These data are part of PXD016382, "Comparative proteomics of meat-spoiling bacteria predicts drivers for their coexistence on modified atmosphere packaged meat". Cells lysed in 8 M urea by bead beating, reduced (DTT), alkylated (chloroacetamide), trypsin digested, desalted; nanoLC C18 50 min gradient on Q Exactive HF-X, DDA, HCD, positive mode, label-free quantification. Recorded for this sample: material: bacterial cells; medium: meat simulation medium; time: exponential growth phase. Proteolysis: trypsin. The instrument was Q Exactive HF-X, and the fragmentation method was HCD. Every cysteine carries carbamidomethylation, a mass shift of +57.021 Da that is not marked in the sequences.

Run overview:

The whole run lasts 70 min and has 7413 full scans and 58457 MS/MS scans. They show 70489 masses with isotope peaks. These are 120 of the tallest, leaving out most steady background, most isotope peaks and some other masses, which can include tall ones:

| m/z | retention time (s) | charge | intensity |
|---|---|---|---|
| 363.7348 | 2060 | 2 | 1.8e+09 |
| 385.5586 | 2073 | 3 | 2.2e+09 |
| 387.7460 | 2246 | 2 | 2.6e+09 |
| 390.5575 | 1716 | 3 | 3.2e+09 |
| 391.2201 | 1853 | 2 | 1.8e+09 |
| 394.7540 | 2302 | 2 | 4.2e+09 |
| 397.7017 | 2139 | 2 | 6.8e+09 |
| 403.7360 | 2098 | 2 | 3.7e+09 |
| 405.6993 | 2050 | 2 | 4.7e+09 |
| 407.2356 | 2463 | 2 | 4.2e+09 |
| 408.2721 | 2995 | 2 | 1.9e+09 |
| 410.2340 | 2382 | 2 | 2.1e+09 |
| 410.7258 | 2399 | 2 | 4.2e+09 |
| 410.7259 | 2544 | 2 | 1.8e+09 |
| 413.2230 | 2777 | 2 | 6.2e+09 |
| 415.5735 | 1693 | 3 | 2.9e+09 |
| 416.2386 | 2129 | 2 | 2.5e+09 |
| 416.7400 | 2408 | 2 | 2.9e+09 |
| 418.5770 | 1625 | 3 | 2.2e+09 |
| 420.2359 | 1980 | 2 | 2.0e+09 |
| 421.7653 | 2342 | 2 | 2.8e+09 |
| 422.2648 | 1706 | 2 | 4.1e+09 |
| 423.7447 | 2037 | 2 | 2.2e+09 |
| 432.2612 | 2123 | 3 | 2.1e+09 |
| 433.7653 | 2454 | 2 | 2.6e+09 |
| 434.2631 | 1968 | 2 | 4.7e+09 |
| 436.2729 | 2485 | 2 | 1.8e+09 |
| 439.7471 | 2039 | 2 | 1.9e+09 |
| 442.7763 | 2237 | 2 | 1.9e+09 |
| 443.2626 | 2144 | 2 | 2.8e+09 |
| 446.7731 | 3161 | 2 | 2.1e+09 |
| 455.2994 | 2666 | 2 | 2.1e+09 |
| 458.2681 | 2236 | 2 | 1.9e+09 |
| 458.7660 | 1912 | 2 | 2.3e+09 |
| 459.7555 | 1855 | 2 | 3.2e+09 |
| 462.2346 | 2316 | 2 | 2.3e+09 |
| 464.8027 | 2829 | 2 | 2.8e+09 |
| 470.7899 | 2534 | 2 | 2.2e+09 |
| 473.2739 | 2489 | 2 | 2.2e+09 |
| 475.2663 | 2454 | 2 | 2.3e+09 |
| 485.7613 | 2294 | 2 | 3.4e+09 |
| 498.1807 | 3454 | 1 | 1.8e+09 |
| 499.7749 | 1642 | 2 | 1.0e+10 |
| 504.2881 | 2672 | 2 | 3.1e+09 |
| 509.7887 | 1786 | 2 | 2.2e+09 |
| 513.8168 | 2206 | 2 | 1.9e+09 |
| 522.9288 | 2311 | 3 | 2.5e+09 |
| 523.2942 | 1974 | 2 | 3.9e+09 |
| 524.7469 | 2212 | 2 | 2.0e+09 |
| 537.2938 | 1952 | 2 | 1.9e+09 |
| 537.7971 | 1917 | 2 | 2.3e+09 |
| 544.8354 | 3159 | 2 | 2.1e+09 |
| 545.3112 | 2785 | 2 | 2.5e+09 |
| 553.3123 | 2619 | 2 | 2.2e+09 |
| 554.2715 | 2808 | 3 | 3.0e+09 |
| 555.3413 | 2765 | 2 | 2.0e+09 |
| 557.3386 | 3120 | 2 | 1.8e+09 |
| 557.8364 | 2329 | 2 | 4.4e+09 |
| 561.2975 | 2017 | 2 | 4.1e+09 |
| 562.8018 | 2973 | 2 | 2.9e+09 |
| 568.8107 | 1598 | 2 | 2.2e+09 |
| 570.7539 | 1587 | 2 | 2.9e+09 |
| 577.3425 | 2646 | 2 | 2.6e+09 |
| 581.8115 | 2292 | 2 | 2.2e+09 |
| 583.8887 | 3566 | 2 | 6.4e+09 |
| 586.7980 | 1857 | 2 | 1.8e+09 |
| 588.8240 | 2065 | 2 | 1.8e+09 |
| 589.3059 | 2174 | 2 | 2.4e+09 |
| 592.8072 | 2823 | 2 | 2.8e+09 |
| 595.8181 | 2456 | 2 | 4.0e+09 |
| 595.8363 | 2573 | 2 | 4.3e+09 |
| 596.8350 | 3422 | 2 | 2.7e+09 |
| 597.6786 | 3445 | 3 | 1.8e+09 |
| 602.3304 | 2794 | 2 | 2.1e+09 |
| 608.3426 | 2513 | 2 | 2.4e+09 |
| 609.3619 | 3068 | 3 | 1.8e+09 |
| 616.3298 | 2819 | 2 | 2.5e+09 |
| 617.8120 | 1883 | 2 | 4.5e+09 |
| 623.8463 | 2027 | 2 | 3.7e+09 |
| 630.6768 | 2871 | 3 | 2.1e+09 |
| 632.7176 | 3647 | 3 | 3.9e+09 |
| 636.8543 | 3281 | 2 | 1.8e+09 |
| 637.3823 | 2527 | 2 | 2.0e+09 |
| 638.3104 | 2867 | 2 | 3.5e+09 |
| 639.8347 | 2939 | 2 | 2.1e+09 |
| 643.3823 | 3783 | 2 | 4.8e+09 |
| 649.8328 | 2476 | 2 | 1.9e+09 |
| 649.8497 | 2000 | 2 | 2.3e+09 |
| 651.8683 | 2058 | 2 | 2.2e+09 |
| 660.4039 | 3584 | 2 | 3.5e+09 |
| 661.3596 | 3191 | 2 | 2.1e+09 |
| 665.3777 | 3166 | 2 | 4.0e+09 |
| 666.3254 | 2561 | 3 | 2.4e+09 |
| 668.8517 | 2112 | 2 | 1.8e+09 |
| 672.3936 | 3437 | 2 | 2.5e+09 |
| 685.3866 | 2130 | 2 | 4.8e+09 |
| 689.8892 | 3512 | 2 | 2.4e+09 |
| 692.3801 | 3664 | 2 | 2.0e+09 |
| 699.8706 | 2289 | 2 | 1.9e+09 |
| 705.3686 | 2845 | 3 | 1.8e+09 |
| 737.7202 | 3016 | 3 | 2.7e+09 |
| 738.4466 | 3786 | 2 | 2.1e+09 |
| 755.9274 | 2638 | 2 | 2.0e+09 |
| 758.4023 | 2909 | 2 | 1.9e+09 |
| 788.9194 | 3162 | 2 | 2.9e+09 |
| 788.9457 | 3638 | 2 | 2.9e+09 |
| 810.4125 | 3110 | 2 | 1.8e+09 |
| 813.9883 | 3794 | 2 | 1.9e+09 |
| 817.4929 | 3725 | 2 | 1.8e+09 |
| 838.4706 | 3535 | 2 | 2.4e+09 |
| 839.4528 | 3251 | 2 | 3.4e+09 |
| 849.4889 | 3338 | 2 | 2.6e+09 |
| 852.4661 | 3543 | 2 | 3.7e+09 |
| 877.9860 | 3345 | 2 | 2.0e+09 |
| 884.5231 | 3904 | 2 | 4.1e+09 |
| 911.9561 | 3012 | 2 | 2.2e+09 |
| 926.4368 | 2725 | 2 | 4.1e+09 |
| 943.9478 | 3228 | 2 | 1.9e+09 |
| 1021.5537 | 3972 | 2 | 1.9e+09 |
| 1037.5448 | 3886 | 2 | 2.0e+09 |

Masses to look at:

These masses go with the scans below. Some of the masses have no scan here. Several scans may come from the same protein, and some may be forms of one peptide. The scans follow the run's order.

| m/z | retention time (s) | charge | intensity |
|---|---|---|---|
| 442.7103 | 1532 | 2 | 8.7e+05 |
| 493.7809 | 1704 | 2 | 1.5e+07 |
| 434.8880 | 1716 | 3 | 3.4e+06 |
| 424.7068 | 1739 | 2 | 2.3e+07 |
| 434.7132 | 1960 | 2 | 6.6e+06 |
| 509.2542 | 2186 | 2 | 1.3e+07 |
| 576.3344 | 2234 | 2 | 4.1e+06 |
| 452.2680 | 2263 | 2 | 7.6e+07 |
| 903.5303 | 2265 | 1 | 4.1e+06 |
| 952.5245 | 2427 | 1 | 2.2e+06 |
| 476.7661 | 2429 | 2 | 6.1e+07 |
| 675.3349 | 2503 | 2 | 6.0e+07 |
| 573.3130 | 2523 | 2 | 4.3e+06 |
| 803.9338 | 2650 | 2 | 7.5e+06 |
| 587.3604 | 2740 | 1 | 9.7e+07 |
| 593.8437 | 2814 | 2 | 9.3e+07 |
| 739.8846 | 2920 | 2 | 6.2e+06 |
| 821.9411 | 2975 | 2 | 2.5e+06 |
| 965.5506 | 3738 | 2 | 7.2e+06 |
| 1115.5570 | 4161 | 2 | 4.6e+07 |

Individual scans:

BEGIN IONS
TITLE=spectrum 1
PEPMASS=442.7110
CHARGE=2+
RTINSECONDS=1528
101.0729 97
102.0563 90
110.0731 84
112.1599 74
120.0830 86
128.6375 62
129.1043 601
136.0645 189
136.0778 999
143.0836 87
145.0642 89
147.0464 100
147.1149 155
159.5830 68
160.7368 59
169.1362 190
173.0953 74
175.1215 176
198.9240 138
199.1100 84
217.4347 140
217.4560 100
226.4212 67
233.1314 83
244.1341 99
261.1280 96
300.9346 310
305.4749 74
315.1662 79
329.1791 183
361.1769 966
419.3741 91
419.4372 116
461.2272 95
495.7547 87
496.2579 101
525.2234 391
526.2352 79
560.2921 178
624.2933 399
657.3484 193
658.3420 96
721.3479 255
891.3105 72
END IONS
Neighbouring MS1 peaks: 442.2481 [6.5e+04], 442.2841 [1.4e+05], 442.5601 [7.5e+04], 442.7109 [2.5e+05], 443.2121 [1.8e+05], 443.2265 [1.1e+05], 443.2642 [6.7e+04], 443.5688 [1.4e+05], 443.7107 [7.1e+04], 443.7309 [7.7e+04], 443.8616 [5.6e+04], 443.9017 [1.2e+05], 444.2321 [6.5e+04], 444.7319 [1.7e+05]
Fragment assignments: 129.1043 y1-H2O+, 136.0778 immonium Y, 147.1149 y1+, 233.1314 a2+, 261.1280 b2+, 329.1791 y6-CH4SO++, 361.1769 y6++, 461.2272 y4-CH4SO+, 525.2234 y4+, 560.2921 y5-CH4SO+, 624.2933 y5+, 657.3484 y6-CH4SO+, 721.3479 y6+
Interpretation: YPVCM[Oxidation]AK 95%
Source protein: Formate--tetrahydrofolate ligase (fhs, A0A2X0RNJ5)

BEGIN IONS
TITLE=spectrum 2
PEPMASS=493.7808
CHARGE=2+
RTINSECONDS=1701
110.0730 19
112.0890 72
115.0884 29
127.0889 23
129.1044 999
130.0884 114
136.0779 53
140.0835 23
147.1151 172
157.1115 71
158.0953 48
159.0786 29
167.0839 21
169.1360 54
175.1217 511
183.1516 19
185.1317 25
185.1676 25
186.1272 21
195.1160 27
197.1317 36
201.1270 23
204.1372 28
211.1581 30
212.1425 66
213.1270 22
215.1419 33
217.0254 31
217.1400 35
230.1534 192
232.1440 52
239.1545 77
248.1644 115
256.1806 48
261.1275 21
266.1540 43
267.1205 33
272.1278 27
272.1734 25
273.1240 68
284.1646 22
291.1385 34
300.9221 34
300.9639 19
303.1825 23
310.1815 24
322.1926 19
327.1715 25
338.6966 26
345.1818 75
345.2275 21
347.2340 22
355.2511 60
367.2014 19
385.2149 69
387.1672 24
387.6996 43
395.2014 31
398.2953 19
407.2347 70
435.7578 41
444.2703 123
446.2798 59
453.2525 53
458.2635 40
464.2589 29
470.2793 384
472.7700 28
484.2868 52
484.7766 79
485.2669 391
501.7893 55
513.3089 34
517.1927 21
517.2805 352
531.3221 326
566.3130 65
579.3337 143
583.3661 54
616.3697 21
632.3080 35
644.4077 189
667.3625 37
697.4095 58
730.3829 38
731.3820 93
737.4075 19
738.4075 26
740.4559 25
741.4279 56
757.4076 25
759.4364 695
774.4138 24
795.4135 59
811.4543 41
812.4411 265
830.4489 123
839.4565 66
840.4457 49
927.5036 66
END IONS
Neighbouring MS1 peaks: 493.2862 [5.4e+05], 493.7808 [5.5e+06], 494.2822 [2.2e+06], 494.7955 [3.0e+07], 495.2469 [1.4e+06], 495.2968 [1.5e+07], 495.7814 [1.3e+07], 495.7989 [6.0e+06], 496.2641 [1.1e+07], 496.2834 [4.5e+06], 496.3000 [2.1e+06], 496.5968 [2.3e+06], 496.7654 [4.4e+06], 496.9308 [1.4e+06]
Fragment assignments: 112.0890 immonium R-NH3, 157.1115 y1-H2O+, 158.0953 y1-NH3+, 175.1217 y1+, 239.1545 b2-NH3+, 256.1806 b2+, 273.1240 y2-NH3+, 355.2511 b3+, 387.1672 y3-NH3+, 453.2525 b4-NH3+, 470.2793 b4+, 484.7766 p-H2O++, 485.2669 p-NH3++, 517.2805 y4+, 583.3661 b5+, 632.3080 y5+, 697.4095 b6+, 731.3820 y6+, 795.4135 b7-NH3+, 812.4411 b7+, 830.4489 y7+
Interpretation: RVVDLNDR 99%
Source protein: Formate--tetrahydrofolate ligase (fhs, A0A2X0RNJ5)

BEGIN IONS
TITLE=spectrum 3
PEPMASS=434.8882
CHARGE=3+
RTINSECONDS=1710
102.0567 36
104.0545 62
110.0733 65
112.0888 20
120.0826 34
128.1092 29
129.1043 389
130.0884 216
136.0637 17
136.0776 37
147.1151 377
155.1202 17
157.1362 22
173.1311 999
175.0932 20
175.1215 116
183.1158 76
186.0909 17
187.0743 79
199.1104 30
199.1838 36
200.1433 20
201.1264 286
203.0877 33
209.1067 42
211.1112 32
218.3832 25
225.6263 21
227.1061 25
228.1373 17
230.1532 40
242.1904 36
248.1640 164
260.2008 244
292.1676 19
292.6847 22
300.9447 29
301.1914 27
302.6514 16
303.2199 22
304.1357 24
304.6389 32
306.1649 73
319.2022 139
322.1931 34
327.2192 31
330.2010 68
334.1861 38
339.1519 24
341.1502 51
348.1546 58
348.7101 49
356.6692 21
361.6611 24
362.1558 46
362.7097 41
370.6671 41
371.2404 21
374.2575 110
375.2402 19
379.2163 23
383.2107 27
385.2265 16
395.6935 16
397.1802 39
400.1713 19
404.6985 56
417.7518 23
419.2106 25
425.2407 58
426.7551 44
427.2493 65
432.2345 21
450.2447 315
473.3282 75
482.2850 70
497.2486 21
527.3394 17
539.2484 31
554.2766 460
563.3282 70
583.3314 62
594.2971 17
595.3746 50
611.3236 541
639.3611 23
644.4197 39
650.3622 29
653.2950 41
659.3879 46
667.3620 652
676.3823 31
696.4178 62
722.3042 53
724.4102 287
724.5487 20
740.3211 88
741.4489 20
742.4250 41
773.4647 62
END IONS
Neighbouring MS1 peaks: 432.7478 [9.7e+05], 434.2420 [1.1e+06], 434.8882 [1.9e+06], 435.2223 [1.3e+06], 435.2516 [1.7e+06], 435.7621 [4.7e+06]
Fragment assignments: 104.0545 immonium M, 110.0733 immonium H, 129.1043 y1-H2O+, 130.0884 y1-NH3+, 147.1151 y1+, 157.1362 a2+, 225.6263 y4++, 230.1532 y2-H2O+, 248.1640 y2+, 301.1914 y3-H2O+, 304.1357 MAT internal, 319.2022 y3+, 322.1931 b3+, 361.6611 b7-H2O++, 362.1558 b7-NH3++, 370.6671 b7++, 379.2163 b4+, 432.2345 y4-H2O+, 450.2447 y4+, 539.2484 b5+, 563.3282 y5+, 650.3622 y6+, 653.2950 b6+, 740.3211 b7+
Interpretation: IAHGCNSIMATK 99%
Source protein: Formate--tetrahydrofolate ligase (fhs, A0A2X0RNJ5)

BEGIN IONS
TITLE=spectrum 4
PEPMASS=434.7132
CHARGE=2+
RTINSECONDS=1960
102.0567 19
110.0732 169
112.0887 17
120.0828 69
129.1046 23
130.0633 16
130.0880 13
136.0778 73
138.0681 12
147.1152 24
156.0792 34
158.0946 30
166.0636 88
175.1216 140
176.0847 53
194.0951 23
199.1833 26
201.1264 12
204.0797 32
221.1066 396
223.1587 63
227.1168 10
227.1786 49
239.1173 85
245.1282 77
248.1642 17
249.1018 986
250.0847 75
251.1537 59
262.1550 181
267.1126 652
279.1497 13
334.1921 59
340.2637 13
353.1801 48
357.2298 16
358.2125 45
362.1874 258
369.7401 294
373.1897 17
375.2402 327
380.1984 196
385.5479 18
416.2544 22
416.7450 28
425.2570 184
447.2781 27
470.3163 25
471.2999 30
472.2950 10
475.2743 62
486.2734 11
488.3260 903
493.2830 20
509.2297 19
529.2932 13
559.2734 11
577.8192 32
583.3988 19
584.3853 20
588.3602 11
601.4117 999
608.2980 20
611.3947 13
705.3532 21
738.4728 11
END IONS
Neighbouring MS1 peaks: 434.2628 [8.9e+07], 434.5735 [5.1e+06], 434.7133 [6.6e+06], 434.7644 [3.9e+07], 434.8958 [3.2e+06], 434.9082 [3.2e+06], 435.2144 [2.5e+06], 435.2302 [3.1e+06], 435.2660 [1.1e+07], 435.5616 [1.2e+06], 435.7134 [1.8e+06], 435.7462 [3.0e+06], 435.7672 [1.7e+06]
Relative to scan 1, this peptide measures about 16.00 Da lighter. Shared peaks include scan 1's y1+. Shifted by that mass, divided by the ion's charge: scan 1's y4+ to 509.2297, y5+ to 608.2980, y6+ to 705.3532, y6++ to 353.1801.
Fragment assignments: 129.1046 y1-H2O+, 130.0880 y1-NH3+, 136.0778 immonium Y, 147.1152 y1+, 201.1264 y2-NH3+, 353.1801 y6++, 509.2297 y4+, 608.2980 y5+, 705.3532 y6+
Interpretation: YPVCMAK 90%
Source protein: Formate--tetrahydrofolate ligase (fhs, A0A2X0RNJ5)
Further peaks fit a co-eluting peptide: EHILLSR, 2+, precursor 434.26. Ions: 175.1216 y1+, 262.1550 y2+, 267.1126 b2+, 375.2402 y3+, 380.1984 b3+, 488.3260 y4+, 493.2830 b4+, 601.4117 y5+, 738.4728 y6+

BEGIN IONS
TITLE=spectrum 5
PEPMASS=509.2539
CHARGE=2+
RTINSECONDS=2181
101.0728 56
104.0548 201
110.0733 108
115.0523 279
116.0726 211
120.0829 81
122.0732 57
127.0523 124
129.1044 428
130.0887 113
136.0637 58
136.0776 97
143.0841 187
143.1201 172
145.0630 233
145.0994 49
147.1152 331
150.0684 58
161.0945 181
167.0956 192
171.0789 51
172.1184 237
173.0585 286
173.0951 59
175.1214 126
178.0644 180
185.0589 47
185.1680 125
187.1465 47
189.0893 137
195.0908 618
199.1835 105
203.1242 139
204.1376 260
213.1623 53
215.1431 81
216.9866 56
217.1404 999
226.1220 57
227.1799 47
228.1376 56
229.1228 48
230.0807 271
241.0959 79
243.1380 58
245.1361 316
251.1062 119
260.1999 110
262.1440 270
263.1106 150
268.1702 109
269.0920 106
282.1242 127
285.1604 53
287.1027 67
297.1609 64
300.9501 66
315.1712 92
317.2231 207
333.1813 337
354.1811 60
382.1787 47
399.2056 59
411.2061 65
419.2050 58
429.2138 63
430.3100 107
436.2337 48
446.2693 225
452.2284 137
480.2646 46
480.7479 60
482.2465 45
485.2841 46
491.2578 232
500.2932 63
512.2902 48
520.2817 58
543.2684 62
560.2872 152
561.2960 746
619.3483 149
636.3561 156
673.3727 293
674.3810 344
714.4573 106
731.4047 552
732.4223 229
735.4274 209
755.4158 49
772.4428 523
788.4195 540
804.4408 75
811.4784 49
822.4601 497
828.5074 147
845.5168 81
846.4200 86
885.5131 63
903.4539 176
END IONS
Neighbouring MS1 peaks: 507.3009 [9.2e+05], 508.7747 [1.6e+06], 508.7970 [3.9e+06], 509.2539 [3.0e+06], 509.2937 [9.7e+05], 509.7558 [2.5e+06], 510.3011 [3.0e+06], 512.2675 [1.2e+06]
Fragment assignments: 115.0523 b2+, 129.1044 y1-H2O+, 130.0887 y1-NH3+, 147.1152 y1+, 228.1376 GGL internal, 230.0807 b3+, 262.1440 y2+, 269.0920 b4-H2O+, 287.1027 b4+, 315.1712 y3-H2O+, 333.1813 y3+, 446.2693 y4+, 452.2284 y9++, 561.2960 y5+, 674.3810 y6+, 731.4047 y7+, 788.4195 y8+, 903.4539 y9+
Interpretation: GGN[Deamidated]GGLDLADK 99%
Source protein: Formate--tetrahydrofolate ligase (fhs, A0A2X0RNJ5)

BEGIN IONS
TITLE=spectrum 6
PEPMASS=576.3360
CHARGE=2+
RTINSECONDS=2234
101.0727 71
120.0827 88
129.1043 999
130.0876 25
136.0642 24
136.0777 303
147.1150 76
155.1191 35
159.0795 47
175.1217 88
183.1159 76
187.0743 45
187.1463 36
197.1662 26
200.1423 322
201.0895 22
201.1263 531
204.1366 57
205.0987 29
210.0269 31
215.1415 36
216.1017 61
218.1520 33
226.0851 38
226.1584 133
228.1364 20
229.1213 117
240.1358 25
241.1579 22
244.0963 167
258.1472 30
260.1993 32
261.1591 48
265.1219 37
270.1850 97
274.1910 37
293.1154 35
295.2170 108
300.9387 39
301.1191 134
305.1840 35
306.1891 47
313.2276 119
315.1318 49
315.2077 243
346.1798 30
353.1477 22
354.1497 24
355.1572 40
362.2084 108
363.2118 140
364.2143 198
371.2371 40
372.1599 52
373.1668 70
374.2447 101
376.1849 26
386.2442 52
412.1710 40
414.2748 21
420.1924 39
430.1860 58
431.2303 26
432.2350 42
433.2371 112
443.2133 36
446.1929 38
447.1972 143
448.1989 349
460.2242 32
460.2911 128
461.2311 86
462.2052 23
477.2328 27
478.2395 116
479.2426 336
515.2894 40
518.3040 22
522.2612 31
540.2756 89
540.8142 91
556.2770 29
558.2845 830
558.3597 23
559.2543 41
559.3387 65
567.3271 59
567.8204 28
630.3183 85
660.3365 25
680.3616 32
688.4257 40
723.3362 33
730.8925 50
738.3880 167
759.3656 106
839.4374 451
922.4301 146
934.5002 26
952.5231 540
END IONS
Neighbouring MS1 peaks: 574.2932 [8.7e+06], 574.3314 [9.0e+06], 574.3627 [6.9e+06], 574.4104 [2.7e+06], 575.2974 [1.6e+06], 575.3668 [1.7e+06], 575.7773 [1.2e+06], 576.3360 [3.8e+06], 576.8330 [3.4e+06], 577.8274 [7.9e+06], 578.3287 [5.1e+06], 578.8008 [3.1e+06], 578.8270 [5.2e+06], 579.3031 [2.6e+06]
Fragment assignments: 136.0777 immonium Y, 175.1217 y1+, 183.1159 b2-NH3+, 200.1423 b2+, 295.2170 b3-H2O+, 313.2276 b3+, 414.2748 b4+, 460.2911 y4+, 540.8142 y9++, 567.3271 p-H2O++, 567.8204 p-NH3++, 738.3880 y6+, 839.4374 y7+, 952.5231 y8+
Interpretation: AKLTYDALTR 98%
Source protein: Formate--tetrahydrofolate ligase (fhs, A0A2X0RNJ5)

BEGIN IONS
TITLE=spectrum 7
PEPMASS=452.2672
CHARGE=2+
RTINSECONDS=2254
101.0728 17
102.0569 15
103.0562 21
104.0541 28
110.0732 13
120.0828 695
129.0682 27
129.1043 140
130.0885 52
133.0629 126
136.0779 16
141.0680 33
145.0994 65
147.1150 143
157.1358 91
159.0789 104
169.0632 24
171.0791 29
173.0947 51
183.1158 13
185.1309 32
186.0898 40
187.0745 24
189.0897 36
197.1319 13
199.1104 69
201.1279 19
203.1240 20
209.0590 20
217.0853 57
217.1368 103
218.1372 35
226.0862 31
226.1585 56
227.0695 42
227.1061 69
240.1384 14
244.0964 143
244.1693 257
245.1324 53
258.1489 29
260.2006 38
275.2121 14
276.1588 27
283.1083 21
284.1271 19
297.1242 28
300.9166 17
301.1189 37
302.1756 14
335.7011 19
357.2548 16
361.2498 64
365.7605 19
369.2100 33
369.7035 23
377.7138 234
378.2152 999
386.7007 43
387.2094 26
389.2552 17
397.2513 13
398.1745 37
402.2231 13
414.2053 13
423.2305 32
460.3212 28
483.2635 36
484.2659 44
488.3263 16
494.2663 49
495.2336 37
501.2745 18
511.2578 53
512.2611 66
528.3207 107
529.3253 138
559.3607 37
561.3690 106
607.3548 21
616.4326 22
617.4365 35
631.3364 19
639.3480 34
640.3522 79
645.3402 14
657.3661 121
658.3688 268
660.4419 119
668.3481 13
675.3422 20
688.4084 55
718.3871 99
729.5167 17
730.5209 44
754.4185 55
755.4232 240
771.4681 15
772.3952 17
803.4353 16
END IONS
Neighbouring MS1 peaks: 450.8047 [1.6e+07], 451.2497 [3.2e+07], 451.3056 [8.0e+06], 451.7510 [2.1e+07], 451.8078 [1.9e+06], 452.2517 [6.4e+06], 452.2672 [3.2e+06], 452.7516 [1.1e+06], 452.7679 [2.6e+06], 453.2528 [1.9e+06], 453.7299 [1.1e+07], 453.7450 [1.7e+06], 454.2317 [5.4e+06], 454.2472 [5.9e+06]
Fragment assignments: 101.0728 immonium Q, 129.1043 y1-H2O+, 130.0885 y1-NH3+, 147.1150 y1+, 226.0862 b2-H2O+, 227.0695 b2-NH3+, 244.0964 b2+, 260.2006 y2+, 361.2498 y3+, 460.3212 y4+, 561.3690 y5+, 660.4419 y6+, 771.4681 y7-NH3+
Interpretation: DQVTVTLK 90%
Source protein: DNA-binding protein (BTBSAS_30092, A0A291KE66)
Further peaks fit a co-eluting peptide: FPEGNLPK, 2+, precursor 451.25. Ions: 244.1693 y2+, 245.1324 b2+, 357.2548 y3+, 528.3207 y5+, 657.3661 y6+, 754.4185 y7+

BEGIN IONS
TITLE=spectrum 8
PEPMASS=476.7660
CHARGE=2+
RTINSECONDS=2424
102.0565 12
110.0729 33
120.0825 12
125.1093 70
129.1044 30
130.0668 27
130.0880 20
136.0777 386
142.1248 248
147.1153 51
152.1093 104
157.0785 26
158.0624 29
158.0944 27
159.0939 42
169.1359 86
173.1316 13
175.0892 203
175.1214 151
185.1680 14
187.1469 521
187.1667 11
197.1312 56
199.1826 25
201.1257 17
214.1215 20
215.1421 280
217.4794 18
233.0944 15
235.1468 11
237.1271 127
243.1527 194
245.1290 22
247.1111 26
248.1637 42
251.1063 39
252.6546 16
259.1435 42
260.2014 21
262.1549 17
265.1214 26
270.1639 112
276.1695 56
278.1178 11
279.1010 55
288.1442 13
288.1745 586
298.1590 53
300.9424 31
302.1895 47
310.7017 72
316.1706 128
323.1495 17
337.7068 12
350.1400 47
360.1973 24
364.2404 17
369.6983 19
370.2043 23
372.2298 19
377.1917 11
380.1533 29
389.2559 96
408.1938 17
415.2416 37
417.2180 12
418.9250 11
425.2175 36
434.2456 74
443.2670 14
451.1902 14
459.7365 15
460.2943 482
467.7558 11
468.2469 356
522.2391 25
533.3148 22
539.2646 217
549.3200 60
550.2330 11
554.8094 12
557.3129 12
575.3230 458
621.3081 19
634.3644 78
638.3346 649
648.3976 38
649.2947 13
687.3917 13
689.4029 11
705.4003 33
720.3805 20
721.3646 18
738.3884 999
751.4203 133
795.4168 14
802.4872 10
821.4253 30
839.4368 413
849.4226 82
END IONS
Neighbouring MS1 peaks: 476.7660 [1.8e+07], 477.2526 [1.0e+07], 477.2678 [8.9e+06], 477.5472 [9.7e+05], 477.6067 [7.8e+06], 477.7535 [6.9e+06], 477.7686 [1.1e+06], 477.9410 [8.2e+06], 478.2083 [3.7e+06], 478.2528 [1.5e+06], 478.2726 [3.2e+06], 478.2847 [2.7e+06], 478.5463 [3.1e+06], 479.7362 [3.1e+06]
Compared with scan 6, this peptide measures about 199.14 Da lighter. Shared peaks include that scan's y1+, y4+, y6+ and y7+.
Fragment assignments: 136.0777 immonium Y, 158.0944 y1-NH3+, 175.1214 y1+, 187.1469 a2+, 197.1312 b2-H2O+, 215.1421 b2+, 237.1271 TY-CO internal, 247.1111 TY-H2O internal, 251.1063 YD-CO internal, 259.1435 y2-NH3+, 265.1214 TY internal, 276.1695 y2+, 279.1010 YD internal, 350.1400 YDA internal, 360.1973 b3-H2O+, 369.6983 y6++, 372.2298 y3-NH3+, 380.1533 TYD internal, 389.2559 y3+, 443.2670 y4-NH3+, 451.1902 TYDA internal, 460.2943 y4+, 467.7558 p-H2O++, 468.2469 p-NH3++, 557.3129 y5-H2O+, 575.3230 y5+, 720.3805 y6-H2O+, 721.3646 y6-NH3+, 738.3884 y6+, 821.4253 y7-H2O+, 839.4368 y7+
Interpretation: LTYDALTR 99%
Source protein: Formate--tetrahydrofolate ligase (fhs, A0A2X0RNJ5)

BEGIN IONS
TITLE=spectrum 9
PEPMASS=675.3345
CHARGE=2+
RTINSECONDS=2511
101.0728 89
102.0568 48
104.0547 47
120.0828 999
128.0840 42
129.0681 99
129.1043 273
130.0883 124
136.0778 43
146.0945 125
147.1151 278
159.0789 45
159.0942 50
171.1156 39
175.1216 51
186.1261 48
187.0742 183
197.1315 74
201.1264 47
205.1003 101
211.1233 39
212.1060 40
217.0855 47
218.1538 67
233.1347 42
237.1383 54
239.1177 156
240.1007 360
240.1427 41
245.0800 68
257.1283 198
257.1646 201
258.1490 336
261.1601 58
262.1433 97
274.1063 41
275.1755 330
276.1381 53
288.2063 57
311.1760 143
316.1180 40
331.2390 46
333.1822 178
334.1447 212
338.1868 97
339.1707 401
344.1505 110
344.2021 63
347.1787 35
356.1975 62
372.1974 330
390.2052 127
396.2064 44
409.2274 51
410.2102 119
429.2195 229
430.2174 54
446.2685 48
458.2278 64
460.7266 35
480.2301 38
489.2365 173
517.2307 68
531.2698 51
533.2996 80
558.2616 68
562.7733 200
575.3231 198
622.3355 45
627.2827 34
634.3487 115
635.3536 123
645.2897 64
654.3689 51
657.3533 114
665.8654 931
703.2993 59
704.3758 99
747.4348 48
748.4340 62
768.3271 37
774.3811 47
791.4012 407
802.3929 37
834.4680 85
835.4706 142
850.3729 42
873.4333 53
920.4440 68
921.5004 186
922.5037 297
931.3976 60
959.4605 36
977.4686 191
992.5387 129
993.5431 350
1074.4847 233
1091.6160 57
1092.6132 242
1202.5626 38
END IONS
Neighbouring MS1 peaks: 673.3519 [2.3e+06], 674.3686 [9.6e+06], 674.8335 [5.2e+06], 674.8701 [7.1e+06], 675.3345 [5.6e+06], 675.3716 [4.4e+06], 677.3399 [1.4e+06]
Fragment assignments: 101.0728 a1+, 102.0568 immonium E, 104.0547 immonium M, 129.1043 y1-H2O+, 130.0883 y1-NH3+, 147.1151 y1+, 257.1646 y2-H2O+, 258.1490 y2-NH3+, 275.1755 y2+, 390.2052 y3+, 396.2064 y7++, 430.2174 b4+, 460.7266 y8++, 480.2301 y9-H2O++, 489.2365 y9++, 575.3231 y5+, 774.3811 y7-NH3+, 791.4012 y7+, 920.4440 y8+, 959.4605 y9-H2O+, 977.4686 y9+
Interpretation: QLMGESEGKN[Deamidated]QK 99%
Source protein: Glucose-6-phosphate isomerase (pgi, A0AB35FY63, Leuconostoc gelidum)

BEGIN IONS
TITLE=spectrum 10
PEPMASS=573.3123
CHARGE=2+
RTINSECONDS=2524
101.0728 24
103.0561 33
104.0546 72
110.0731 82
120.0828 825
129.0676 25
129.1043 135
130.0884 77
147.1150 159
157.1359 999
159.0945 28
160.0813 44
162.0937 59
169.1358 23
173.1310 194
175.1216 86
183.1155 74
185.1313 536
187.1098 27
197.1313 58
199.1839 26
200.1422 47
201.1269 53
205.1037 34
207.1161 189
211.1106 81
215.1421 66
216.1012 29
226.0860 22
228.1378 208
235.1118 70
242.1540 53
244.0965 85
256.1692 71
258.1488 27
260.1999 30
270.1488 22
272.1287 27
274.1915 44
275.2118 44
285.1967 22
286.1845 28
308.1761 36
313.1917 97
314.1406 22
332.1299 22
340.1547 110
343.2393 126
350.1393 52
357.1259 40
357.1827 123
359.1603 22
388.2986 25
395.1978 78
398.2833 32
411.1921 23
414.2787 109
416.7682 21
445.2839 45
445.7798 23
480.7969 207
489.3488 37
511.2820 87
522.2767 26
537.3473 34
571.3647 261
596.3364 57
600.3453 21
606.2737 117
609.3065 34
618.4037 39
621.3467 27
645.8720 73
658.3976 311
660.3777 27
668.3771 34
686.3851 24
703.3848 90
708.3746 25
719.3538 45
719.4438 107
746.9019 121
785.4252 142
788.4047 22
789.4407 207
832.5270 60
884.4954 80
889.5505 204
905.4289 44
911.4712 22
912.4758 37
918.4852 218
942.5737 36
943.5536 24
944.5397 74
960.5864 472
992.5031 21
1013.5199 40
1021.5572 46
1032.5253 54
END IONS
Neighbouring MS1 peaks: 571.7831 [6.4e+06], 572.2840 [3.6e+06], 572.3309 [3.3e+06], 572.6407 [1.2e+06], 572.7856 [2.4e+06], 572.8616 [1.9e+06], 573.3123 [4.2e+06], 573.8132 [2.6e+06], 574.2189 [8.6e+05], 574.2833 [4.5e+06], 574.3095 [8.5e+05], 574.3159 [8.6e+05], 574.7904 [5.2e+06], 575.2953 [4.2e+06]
Fragment assignments: 104.0546 immonium M, 175.1216 y1+, 200.1422 a2+, 211.1106 b2-NH3+, 228.1378 b2+, 274.1915 y2+, 286.1845 y5++, 340.1547 b3-NH3+, 357.1827 b3+, 571.3647 y5+, 658.3976 y6+, 789.4407 y7+, 918.4852 y8+, 1032.5253 y9+
Interpretation: LNEMSPSLVR 99%
Source protein: Spermidine/putrescine ABC transporter permease PotC (potC, A0A1D2K915)

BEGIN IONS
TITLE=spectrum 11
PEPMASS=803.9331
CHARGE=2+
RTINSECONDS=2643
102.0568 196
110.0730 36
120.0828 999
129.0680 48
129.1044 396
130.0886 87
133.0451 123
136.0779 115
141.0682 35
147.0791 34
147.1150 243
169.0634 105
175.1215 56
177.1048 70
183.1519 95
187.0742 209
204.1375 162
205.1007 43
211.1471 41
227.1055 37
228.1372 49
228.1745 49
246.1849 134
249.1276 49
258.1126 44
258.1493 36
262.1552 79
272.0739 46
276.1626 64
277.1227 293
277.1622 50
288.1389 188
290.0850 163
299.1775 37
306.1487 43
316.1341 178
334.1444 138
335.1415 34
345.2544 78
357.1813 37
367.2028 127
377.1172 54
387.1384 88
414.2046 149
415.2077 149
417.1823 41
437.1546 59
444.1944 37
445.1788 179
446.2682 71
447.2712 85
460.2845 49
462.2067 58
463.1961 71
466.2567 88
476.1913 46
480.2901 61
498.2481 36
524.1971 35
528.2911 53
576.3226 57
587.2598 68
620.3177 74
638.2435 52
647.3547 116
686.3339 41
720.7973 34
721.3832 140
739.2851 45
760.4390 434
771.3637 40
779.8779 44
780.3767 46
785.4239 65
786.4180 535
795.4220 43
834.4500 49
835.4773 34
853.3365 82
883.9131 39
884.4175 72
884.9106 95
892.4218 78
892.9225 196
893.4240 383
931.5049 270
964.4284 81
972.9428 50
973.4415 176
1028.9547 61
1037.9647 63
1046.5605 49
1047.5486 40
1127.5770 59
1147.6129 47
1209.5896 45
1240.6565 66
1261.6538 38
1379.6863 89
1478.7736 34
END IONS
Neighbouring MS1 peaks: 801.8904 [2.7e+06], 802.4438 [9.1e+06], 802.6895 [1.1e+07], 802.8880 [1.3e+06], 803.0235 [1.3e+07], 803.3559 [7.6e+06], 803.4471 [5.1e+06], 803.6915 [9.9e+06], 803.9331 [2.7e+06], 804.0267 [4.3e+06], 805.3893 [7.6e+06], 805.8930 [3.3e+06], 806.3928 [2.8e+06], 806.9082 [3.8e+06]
Fragment assignments: 102.0568 immonium E, 129.1044 y1-H2O+, 130.0886 y1-NH3+, 136.0779 immonium Y, 147.1150 y1+, 204.1375 y2+, 211.1471 b2-NH3+, 228.1745 b2+, 367.2028 y3+, 480.2901 y4+, 795.4220 p-NH3++, 1127.5770 b10+, 1209.5896 y10+, 1240.6565 b11+, 1379.6863 y12+, 1478.7736 y13+
Interpretation: KVGLEENDLELYGK 90%
Source protein: Formate--tetrahydrofolate ligase (fhs, A0A2X0RNJ5)

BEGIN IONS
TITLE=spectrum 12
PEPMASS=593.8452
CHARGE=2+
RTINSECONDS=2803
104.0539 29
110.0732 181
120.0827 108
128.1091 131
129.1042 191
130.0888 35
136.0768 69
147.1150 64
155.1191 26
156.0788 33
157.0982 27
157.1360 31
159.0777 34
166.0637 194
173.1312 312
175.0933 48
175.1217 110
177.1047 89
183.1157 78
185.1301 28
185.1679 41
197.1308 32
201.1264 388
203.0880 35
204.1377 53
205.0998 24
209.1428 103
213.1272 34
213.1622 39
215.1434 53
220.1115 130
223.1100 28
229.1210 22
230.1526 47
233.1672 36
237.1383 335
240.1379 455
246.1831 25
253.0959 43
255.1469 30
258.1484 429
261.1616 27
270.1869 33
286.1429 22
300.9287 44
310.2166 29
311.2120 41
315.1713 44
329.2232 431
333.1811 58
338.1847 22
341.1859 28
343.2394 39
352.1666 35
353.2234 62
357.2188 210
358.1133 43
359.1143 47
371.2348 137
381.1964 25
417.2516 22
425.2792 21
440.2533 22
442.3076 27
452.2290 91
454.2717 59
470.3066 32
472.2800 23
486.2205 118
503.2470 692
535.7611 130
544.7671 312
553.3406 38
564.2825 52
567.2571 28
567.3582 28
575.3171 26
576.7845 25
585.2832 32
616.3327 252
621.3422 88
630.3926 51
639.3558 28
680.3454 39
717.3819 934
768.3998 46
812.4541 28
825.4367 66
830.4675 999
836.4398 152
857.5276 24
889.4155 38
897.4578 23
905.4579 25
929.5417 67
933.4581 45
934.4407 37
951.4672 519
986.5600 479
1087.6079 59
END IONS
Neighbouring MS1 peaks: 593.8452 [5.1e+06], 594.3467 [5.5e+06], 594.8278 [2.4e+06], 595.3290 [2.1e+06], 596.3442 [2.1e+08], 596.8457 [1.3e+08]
Fragment assignments: 129.1042 GV-CO internal, 157.0982 GV internal, 159.0777 TG internal, 173.1312 a2+, 175.1217 y1+, 183.1157 b2-H2O+, 185.1679 VI-CO internal, 197.1308 IT-H2O internal, 201.1264 b2+, 213.1622 VI internal, 215.1434 IT internal, 230.1526 a3+, 240.1379 b3-H2O+, 258.1484 b3+, 270.1869 GVI internal, 329.2232 a4+, 357.2188 b4+, 371.2348 TGVI internal, 425.2792 ITLP internal, 442.3076 a5+, 470.3066 b5+, 486.2205 y4-NH3+, 503.2470 y4+, 553.3406 b6-H2O+, 616.3327 y5+, 717.3819 y6+, 812.4541 y7-H2O+, 830.4675 y7+, 929.5417 y8+, 986.5600 y9+, 1087.6079 y10+
Interpretation: VTGVITLPCAR 99%
Source protein: DNA-binding protein (BTBSAS_30092, A0A291KE66)

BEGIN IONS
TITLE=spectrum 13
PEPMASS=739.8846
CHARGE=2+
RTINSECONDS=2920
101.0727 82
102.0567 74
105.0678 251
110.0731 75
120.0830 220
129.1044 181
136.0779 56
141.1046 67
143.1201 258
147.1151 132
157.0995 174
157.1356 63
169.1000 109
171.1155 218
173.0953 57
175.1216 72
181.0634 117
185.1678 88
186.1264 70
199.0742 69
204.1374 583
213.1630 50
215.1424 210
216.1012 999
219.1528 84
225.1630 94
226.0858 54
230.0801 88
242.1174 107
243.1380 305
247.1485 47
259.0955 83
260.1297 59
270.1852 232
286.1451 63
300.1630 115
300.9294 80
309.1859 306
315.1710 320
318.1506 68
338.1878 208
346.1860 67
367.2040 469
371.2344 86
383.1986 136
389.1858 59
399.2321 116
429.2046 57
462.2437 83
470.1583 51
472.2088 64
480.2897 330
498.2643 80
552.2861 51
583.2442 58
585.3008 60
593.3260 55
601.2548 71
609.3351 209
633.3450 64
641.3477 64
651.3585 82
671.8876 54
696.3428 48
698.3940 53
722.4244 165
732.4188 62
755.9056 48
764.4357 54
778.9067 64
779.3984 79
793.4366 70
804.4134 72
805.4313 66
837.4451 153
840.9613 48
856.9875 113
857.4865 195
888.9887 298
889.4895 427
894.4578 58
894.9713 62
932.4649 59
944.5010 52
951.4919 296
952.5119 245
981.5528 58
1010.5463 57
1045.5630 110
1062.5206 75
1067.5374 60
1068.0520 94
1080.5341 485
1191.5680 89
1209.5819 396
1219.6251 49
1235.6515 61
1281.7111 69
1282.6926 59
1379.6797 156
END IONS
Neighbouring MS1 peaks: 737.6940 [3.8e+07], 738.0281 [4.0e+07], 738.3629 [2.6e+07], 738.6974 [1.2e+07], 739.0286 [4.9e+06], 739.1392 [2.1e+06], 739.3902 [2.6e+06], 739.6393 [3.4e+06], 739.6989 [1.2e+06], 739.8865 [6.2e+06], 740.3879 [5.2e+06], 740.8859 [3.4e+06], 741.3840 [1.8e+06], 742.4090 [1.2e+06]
Against scan 11, the neutral mass is about 128.10 Da lighter. Shared peaks include that scan's y1+, y2+, y3+, y4+, y10+ and y12+.
Fragment assignments: 102.0567 immonium E, 129.1044 a2+, 136.0779 immonium Y, 147.1151 y1+, 157.0995 b2+, 186.1264 y2-H2O+, 204.1374 y2+, 270.1852 b3+, 367.2040 y3+, 371.2344 a4+, 399.2321 b4+, 429.2046 GLEE internal, 472.2088 ENDL internal, 480.2897 y4+, 609.3351 y5+, 722.4244 y6+, 837.4451 y7+, 951.4919 y8+, 1062.5206 y9-H2O+, 1080.5341 y9+, 1191.5680 y10-H2O+, 1209.5819 y10+, 1379.6797 y12+
Interpretation: VGLEENDLELYGK 99%
Source protein: Formate--tetrahydrofolate ligase (fhs, A0A2X0RNJ5)

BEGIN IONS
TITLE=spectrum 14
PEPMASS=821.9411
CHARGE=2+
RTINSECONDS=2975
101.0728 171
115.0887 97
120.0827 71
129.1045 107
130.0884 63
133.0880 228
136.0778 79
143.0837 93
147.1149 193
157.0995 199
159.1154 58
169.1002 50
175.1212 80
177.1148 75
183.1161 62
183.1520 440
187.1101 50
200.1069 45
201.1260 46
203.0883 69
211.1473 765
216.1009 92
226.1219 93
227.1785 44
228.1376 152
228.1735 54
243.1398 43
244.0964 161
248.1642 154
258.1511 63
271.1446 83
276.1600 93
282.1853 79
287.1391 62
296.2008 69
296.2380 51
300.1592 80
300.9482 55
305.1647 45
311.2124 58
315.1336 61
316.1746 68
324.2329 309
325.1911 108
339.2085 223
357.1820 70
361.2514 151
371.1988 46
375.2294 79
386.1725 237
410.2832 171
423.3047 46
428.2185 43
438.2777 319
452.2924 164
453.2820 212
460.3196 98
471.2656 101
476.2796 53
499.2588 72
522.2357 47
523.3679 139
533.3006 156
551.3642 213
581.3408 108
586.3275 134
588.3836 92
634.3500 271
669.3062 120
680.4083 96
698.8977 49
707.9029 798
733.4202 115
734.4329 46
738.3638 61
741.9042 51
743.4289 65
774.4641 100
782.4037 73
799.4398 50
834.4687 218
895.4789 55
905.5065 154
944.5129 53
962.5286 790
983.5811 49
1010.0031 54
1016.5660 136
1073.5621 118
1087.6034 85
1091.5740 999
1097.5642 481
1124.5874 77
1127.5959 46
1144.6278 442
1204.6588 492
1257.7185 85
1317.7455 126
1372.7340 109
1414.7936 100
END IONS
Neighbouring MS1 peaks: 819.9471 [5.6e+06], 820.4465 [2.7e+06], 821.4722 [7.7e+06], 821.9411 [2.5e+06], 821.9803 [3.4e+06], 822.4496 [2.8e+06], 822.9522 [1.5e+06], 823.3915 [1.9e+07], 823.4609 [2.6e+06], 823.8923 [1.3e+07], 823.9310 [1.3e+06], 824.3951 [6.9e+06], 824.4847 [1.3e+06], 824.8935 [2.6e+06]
Fragment assignments: 101.0728 immonium Q, 115.0887 a2+, 129.1045 y1-H2O+, 130.0884 y1-NH3+, 143.0837 b2+, 147.1149 y1+, 248.1642 y2+, 271.1446 b3+, 361.2514 y3+, 386.1725 b4+, 460.3196 y4+, 471.2656 a5+, 499.2588 b5+, 588.3836 y5+, 741.9042 y13-H2O++, 774.4641 y6+, 1016.5660 y8+, 1087.6034 y9+, 1127.5959 y10-NH3+, 1144.6278 y10+, 1257.7185 y11+, 1372.7340 y12+
Interpretation: AAQDLGANQWQVLTK 99%
Source protein: Spermidine/putrescine ABC transporter permease PotC (potC, A0A1D2K915)
Further peaks fit a co-eluting peptide: VGAPLIEGATVTGTVEK, 2+, precursor 821.47. Ions: 157.0995 b2+, 228.1376 b3+, 276.1600 y2+, 325.1911 b4+, 375.2294 y3+, 438.2777 b5+, 476.2796 y4+, 533.3006 y5+, 551.3642 b6+, 634.3500 y6+, 680.4083 b7+, 733.4202 y7+, 834.4687 y8+, 905.5065 y9+, 962.5286 y10+, 1091.5740 y11+, 1204.6588 y12+, 1317.7455 y13+, 1414.7936 y14+

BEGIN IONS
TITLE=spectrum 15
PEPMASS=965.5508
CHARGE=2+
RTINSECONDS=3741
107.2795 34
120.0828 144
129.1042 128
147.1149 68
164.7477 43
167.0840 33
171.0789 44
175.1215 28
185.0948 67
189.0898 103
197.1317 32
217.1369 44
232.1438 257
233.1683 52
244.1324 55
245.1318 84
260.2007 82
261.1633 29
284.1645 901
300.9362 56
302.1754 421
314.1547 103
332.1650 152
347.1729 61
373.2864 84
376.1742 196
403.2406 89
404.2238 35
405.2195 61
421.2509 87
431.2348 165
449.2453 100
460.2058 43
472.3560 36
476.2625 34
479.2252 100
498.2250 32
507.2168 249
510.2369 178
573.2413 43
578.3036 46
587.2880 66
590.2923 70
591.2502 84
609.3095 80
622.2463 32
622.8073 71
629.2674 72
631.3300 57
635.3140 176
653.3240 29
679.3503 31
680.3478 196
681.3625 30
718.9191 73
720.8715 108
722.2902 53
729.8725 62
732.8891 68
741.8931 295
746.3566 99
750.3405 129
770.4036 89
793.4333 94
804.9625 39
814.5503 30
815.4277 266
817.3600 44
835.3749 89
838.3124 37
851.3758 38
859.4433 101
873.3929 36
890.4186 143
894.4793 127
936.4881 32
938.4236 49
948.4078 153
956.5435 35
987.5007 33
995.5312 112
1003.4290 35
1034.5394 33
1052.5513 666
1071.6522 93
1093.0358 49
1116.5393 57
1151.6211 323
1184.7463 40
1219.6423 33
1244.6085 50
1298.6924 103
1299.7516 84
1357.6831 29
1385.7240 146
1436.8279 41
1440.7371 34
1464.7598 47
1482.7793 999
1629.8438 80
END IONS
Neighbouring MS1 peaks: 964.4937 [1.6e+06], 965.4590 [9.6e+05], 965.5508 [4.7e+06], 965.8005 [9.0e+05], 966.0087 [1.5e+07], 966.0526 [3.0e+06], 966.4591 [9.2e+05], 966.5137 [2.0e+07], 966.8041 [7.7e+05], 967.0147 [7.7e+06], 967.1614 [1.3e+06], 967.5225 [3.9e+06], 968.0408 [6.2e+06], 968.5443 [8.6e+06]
Fragment assignments: 129.1042 y1-H2O+, 147.1149 y1+, 260.2007 y2+, 373.2864 y3+, 405.2195 b4-H2O+, 472.3560 y4+, 587.2880 b12++, 622.8073 b13++, 631.3300 b6+, 679.3503 b14++, 718.9191 y14++, 720.8715 b15-H2O++, 729.8725 b15++, 746.3566 b7+, 770.4036 b16-H2O++, 804.9625 y16++, 814.5503 y8+, 859.4433 b8+, 956.5435 p-H2O++, 987.5007 b10+, 1071.6522 y11+, 1116.5393 b11+, 1184.7463 y12+, 1244.6085 b13+, 1357.6831 b14+, 1436.8279 y14+, 1440.7371 b15-H2O+
Interpretation: [Gln->pyro-Glu]-QPITAHDIGAEGALTVLLK 99%
Source protein: Formate--tetrahydrofolate ligase (fhs, A0A2X0RNJ5)
Further peaks fit a co-eluting peptide: STIFPSFVGTTIAVYDGR, 2+, precursor 966.01. Ions: 175.1215 y1+, 189.0898 b2+, 232.1438 y2+, 302.1754 b3+, 347.1729 y3+, 449.2453 b4+, 510.2369 y4+, 609.3095 y5+, 680.3478 y6+, 793.4333 y7+, 894.4793 y8+, 995.5312 y9+, 1052.5513 y10+, 1151.6211 y11+, 1298.6924 y12+, 1385.7240 y13+, 1482.7793 y14+, 1629.8438 y15+

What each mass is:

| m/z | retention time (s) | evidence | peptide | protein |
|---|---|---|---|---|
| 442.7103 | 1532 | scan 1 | YPVCM[Oxidation]AK | fhs |
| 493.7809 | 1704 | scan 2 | RVVDLNDR | fhs |
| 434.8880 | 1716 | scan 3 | IAHGCNSIMATK | fhs |
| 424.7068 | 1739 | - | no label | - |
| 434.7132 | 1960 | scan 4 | YPVCMAK | fhs |
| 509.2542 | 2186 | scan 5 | GGN[Deamidated]GGLDLADK | fhs |
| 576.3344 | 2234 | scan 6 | AKLTYDALTR | fhs |
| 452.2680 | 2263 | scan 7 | DQVTVTLK | DNA-binding protein (A0A291KE66) |
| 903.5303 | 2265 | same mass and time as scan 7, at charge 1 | DQVTVTLK | DNA-binding protein (A0A291KE66) |
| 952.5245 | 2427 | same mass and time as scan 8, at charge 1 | LTYDALTR | fhs |
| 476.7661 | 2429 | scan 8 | LTYDALTR | fhs |
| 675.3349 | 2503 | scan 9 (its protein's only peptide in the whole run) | QLMGESEGKN[Deamidated]QK | pgi (rests on one peptide) |
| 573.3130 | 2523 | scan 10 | LNEMSPSLVR | potC |
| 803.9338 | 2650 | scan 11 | KVGLEENDLELYGK | fhs |
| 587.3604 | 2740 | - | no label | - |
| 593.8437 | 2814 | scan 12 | VTGVITLPCAR | DNA-binding protein (A0A291KE66) |
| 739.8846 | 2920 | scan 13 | VGLEENDLELYGK | fhs |
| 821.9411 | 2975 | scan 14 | AAQDLGANQWQVLTK | potC |
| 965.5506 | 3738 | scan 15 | [Gln->pyro-Glu]-QPITAHDIGAEGALTVLLK | fhs |
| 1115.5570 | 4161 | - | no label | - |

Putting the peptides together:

- Scans 1, 2, 3, 4, 5, 6, 8, 11, 13 and 15: 9 peptides of Formate--tetrahydrofolate ligase (fhs, A0A2X0RNJ5). These scans cover residues 23-36, 39-48, 167-174, 233-251, 277-288, 414-424 and 484-490 of its 558 residues.
- Scans 7 and 12: 2 peptides of DNA-binding protein (BTBSAS_30092, A0A291KE66). These scans cover residues 52-70 of its 179 residues.
- Scans 10 and 14: 2 peptides of Spermidine/putrescine ABC transporter permease PotC (potC, A0A1D2K915). These scans cover residues 153-177 of its 265 residues.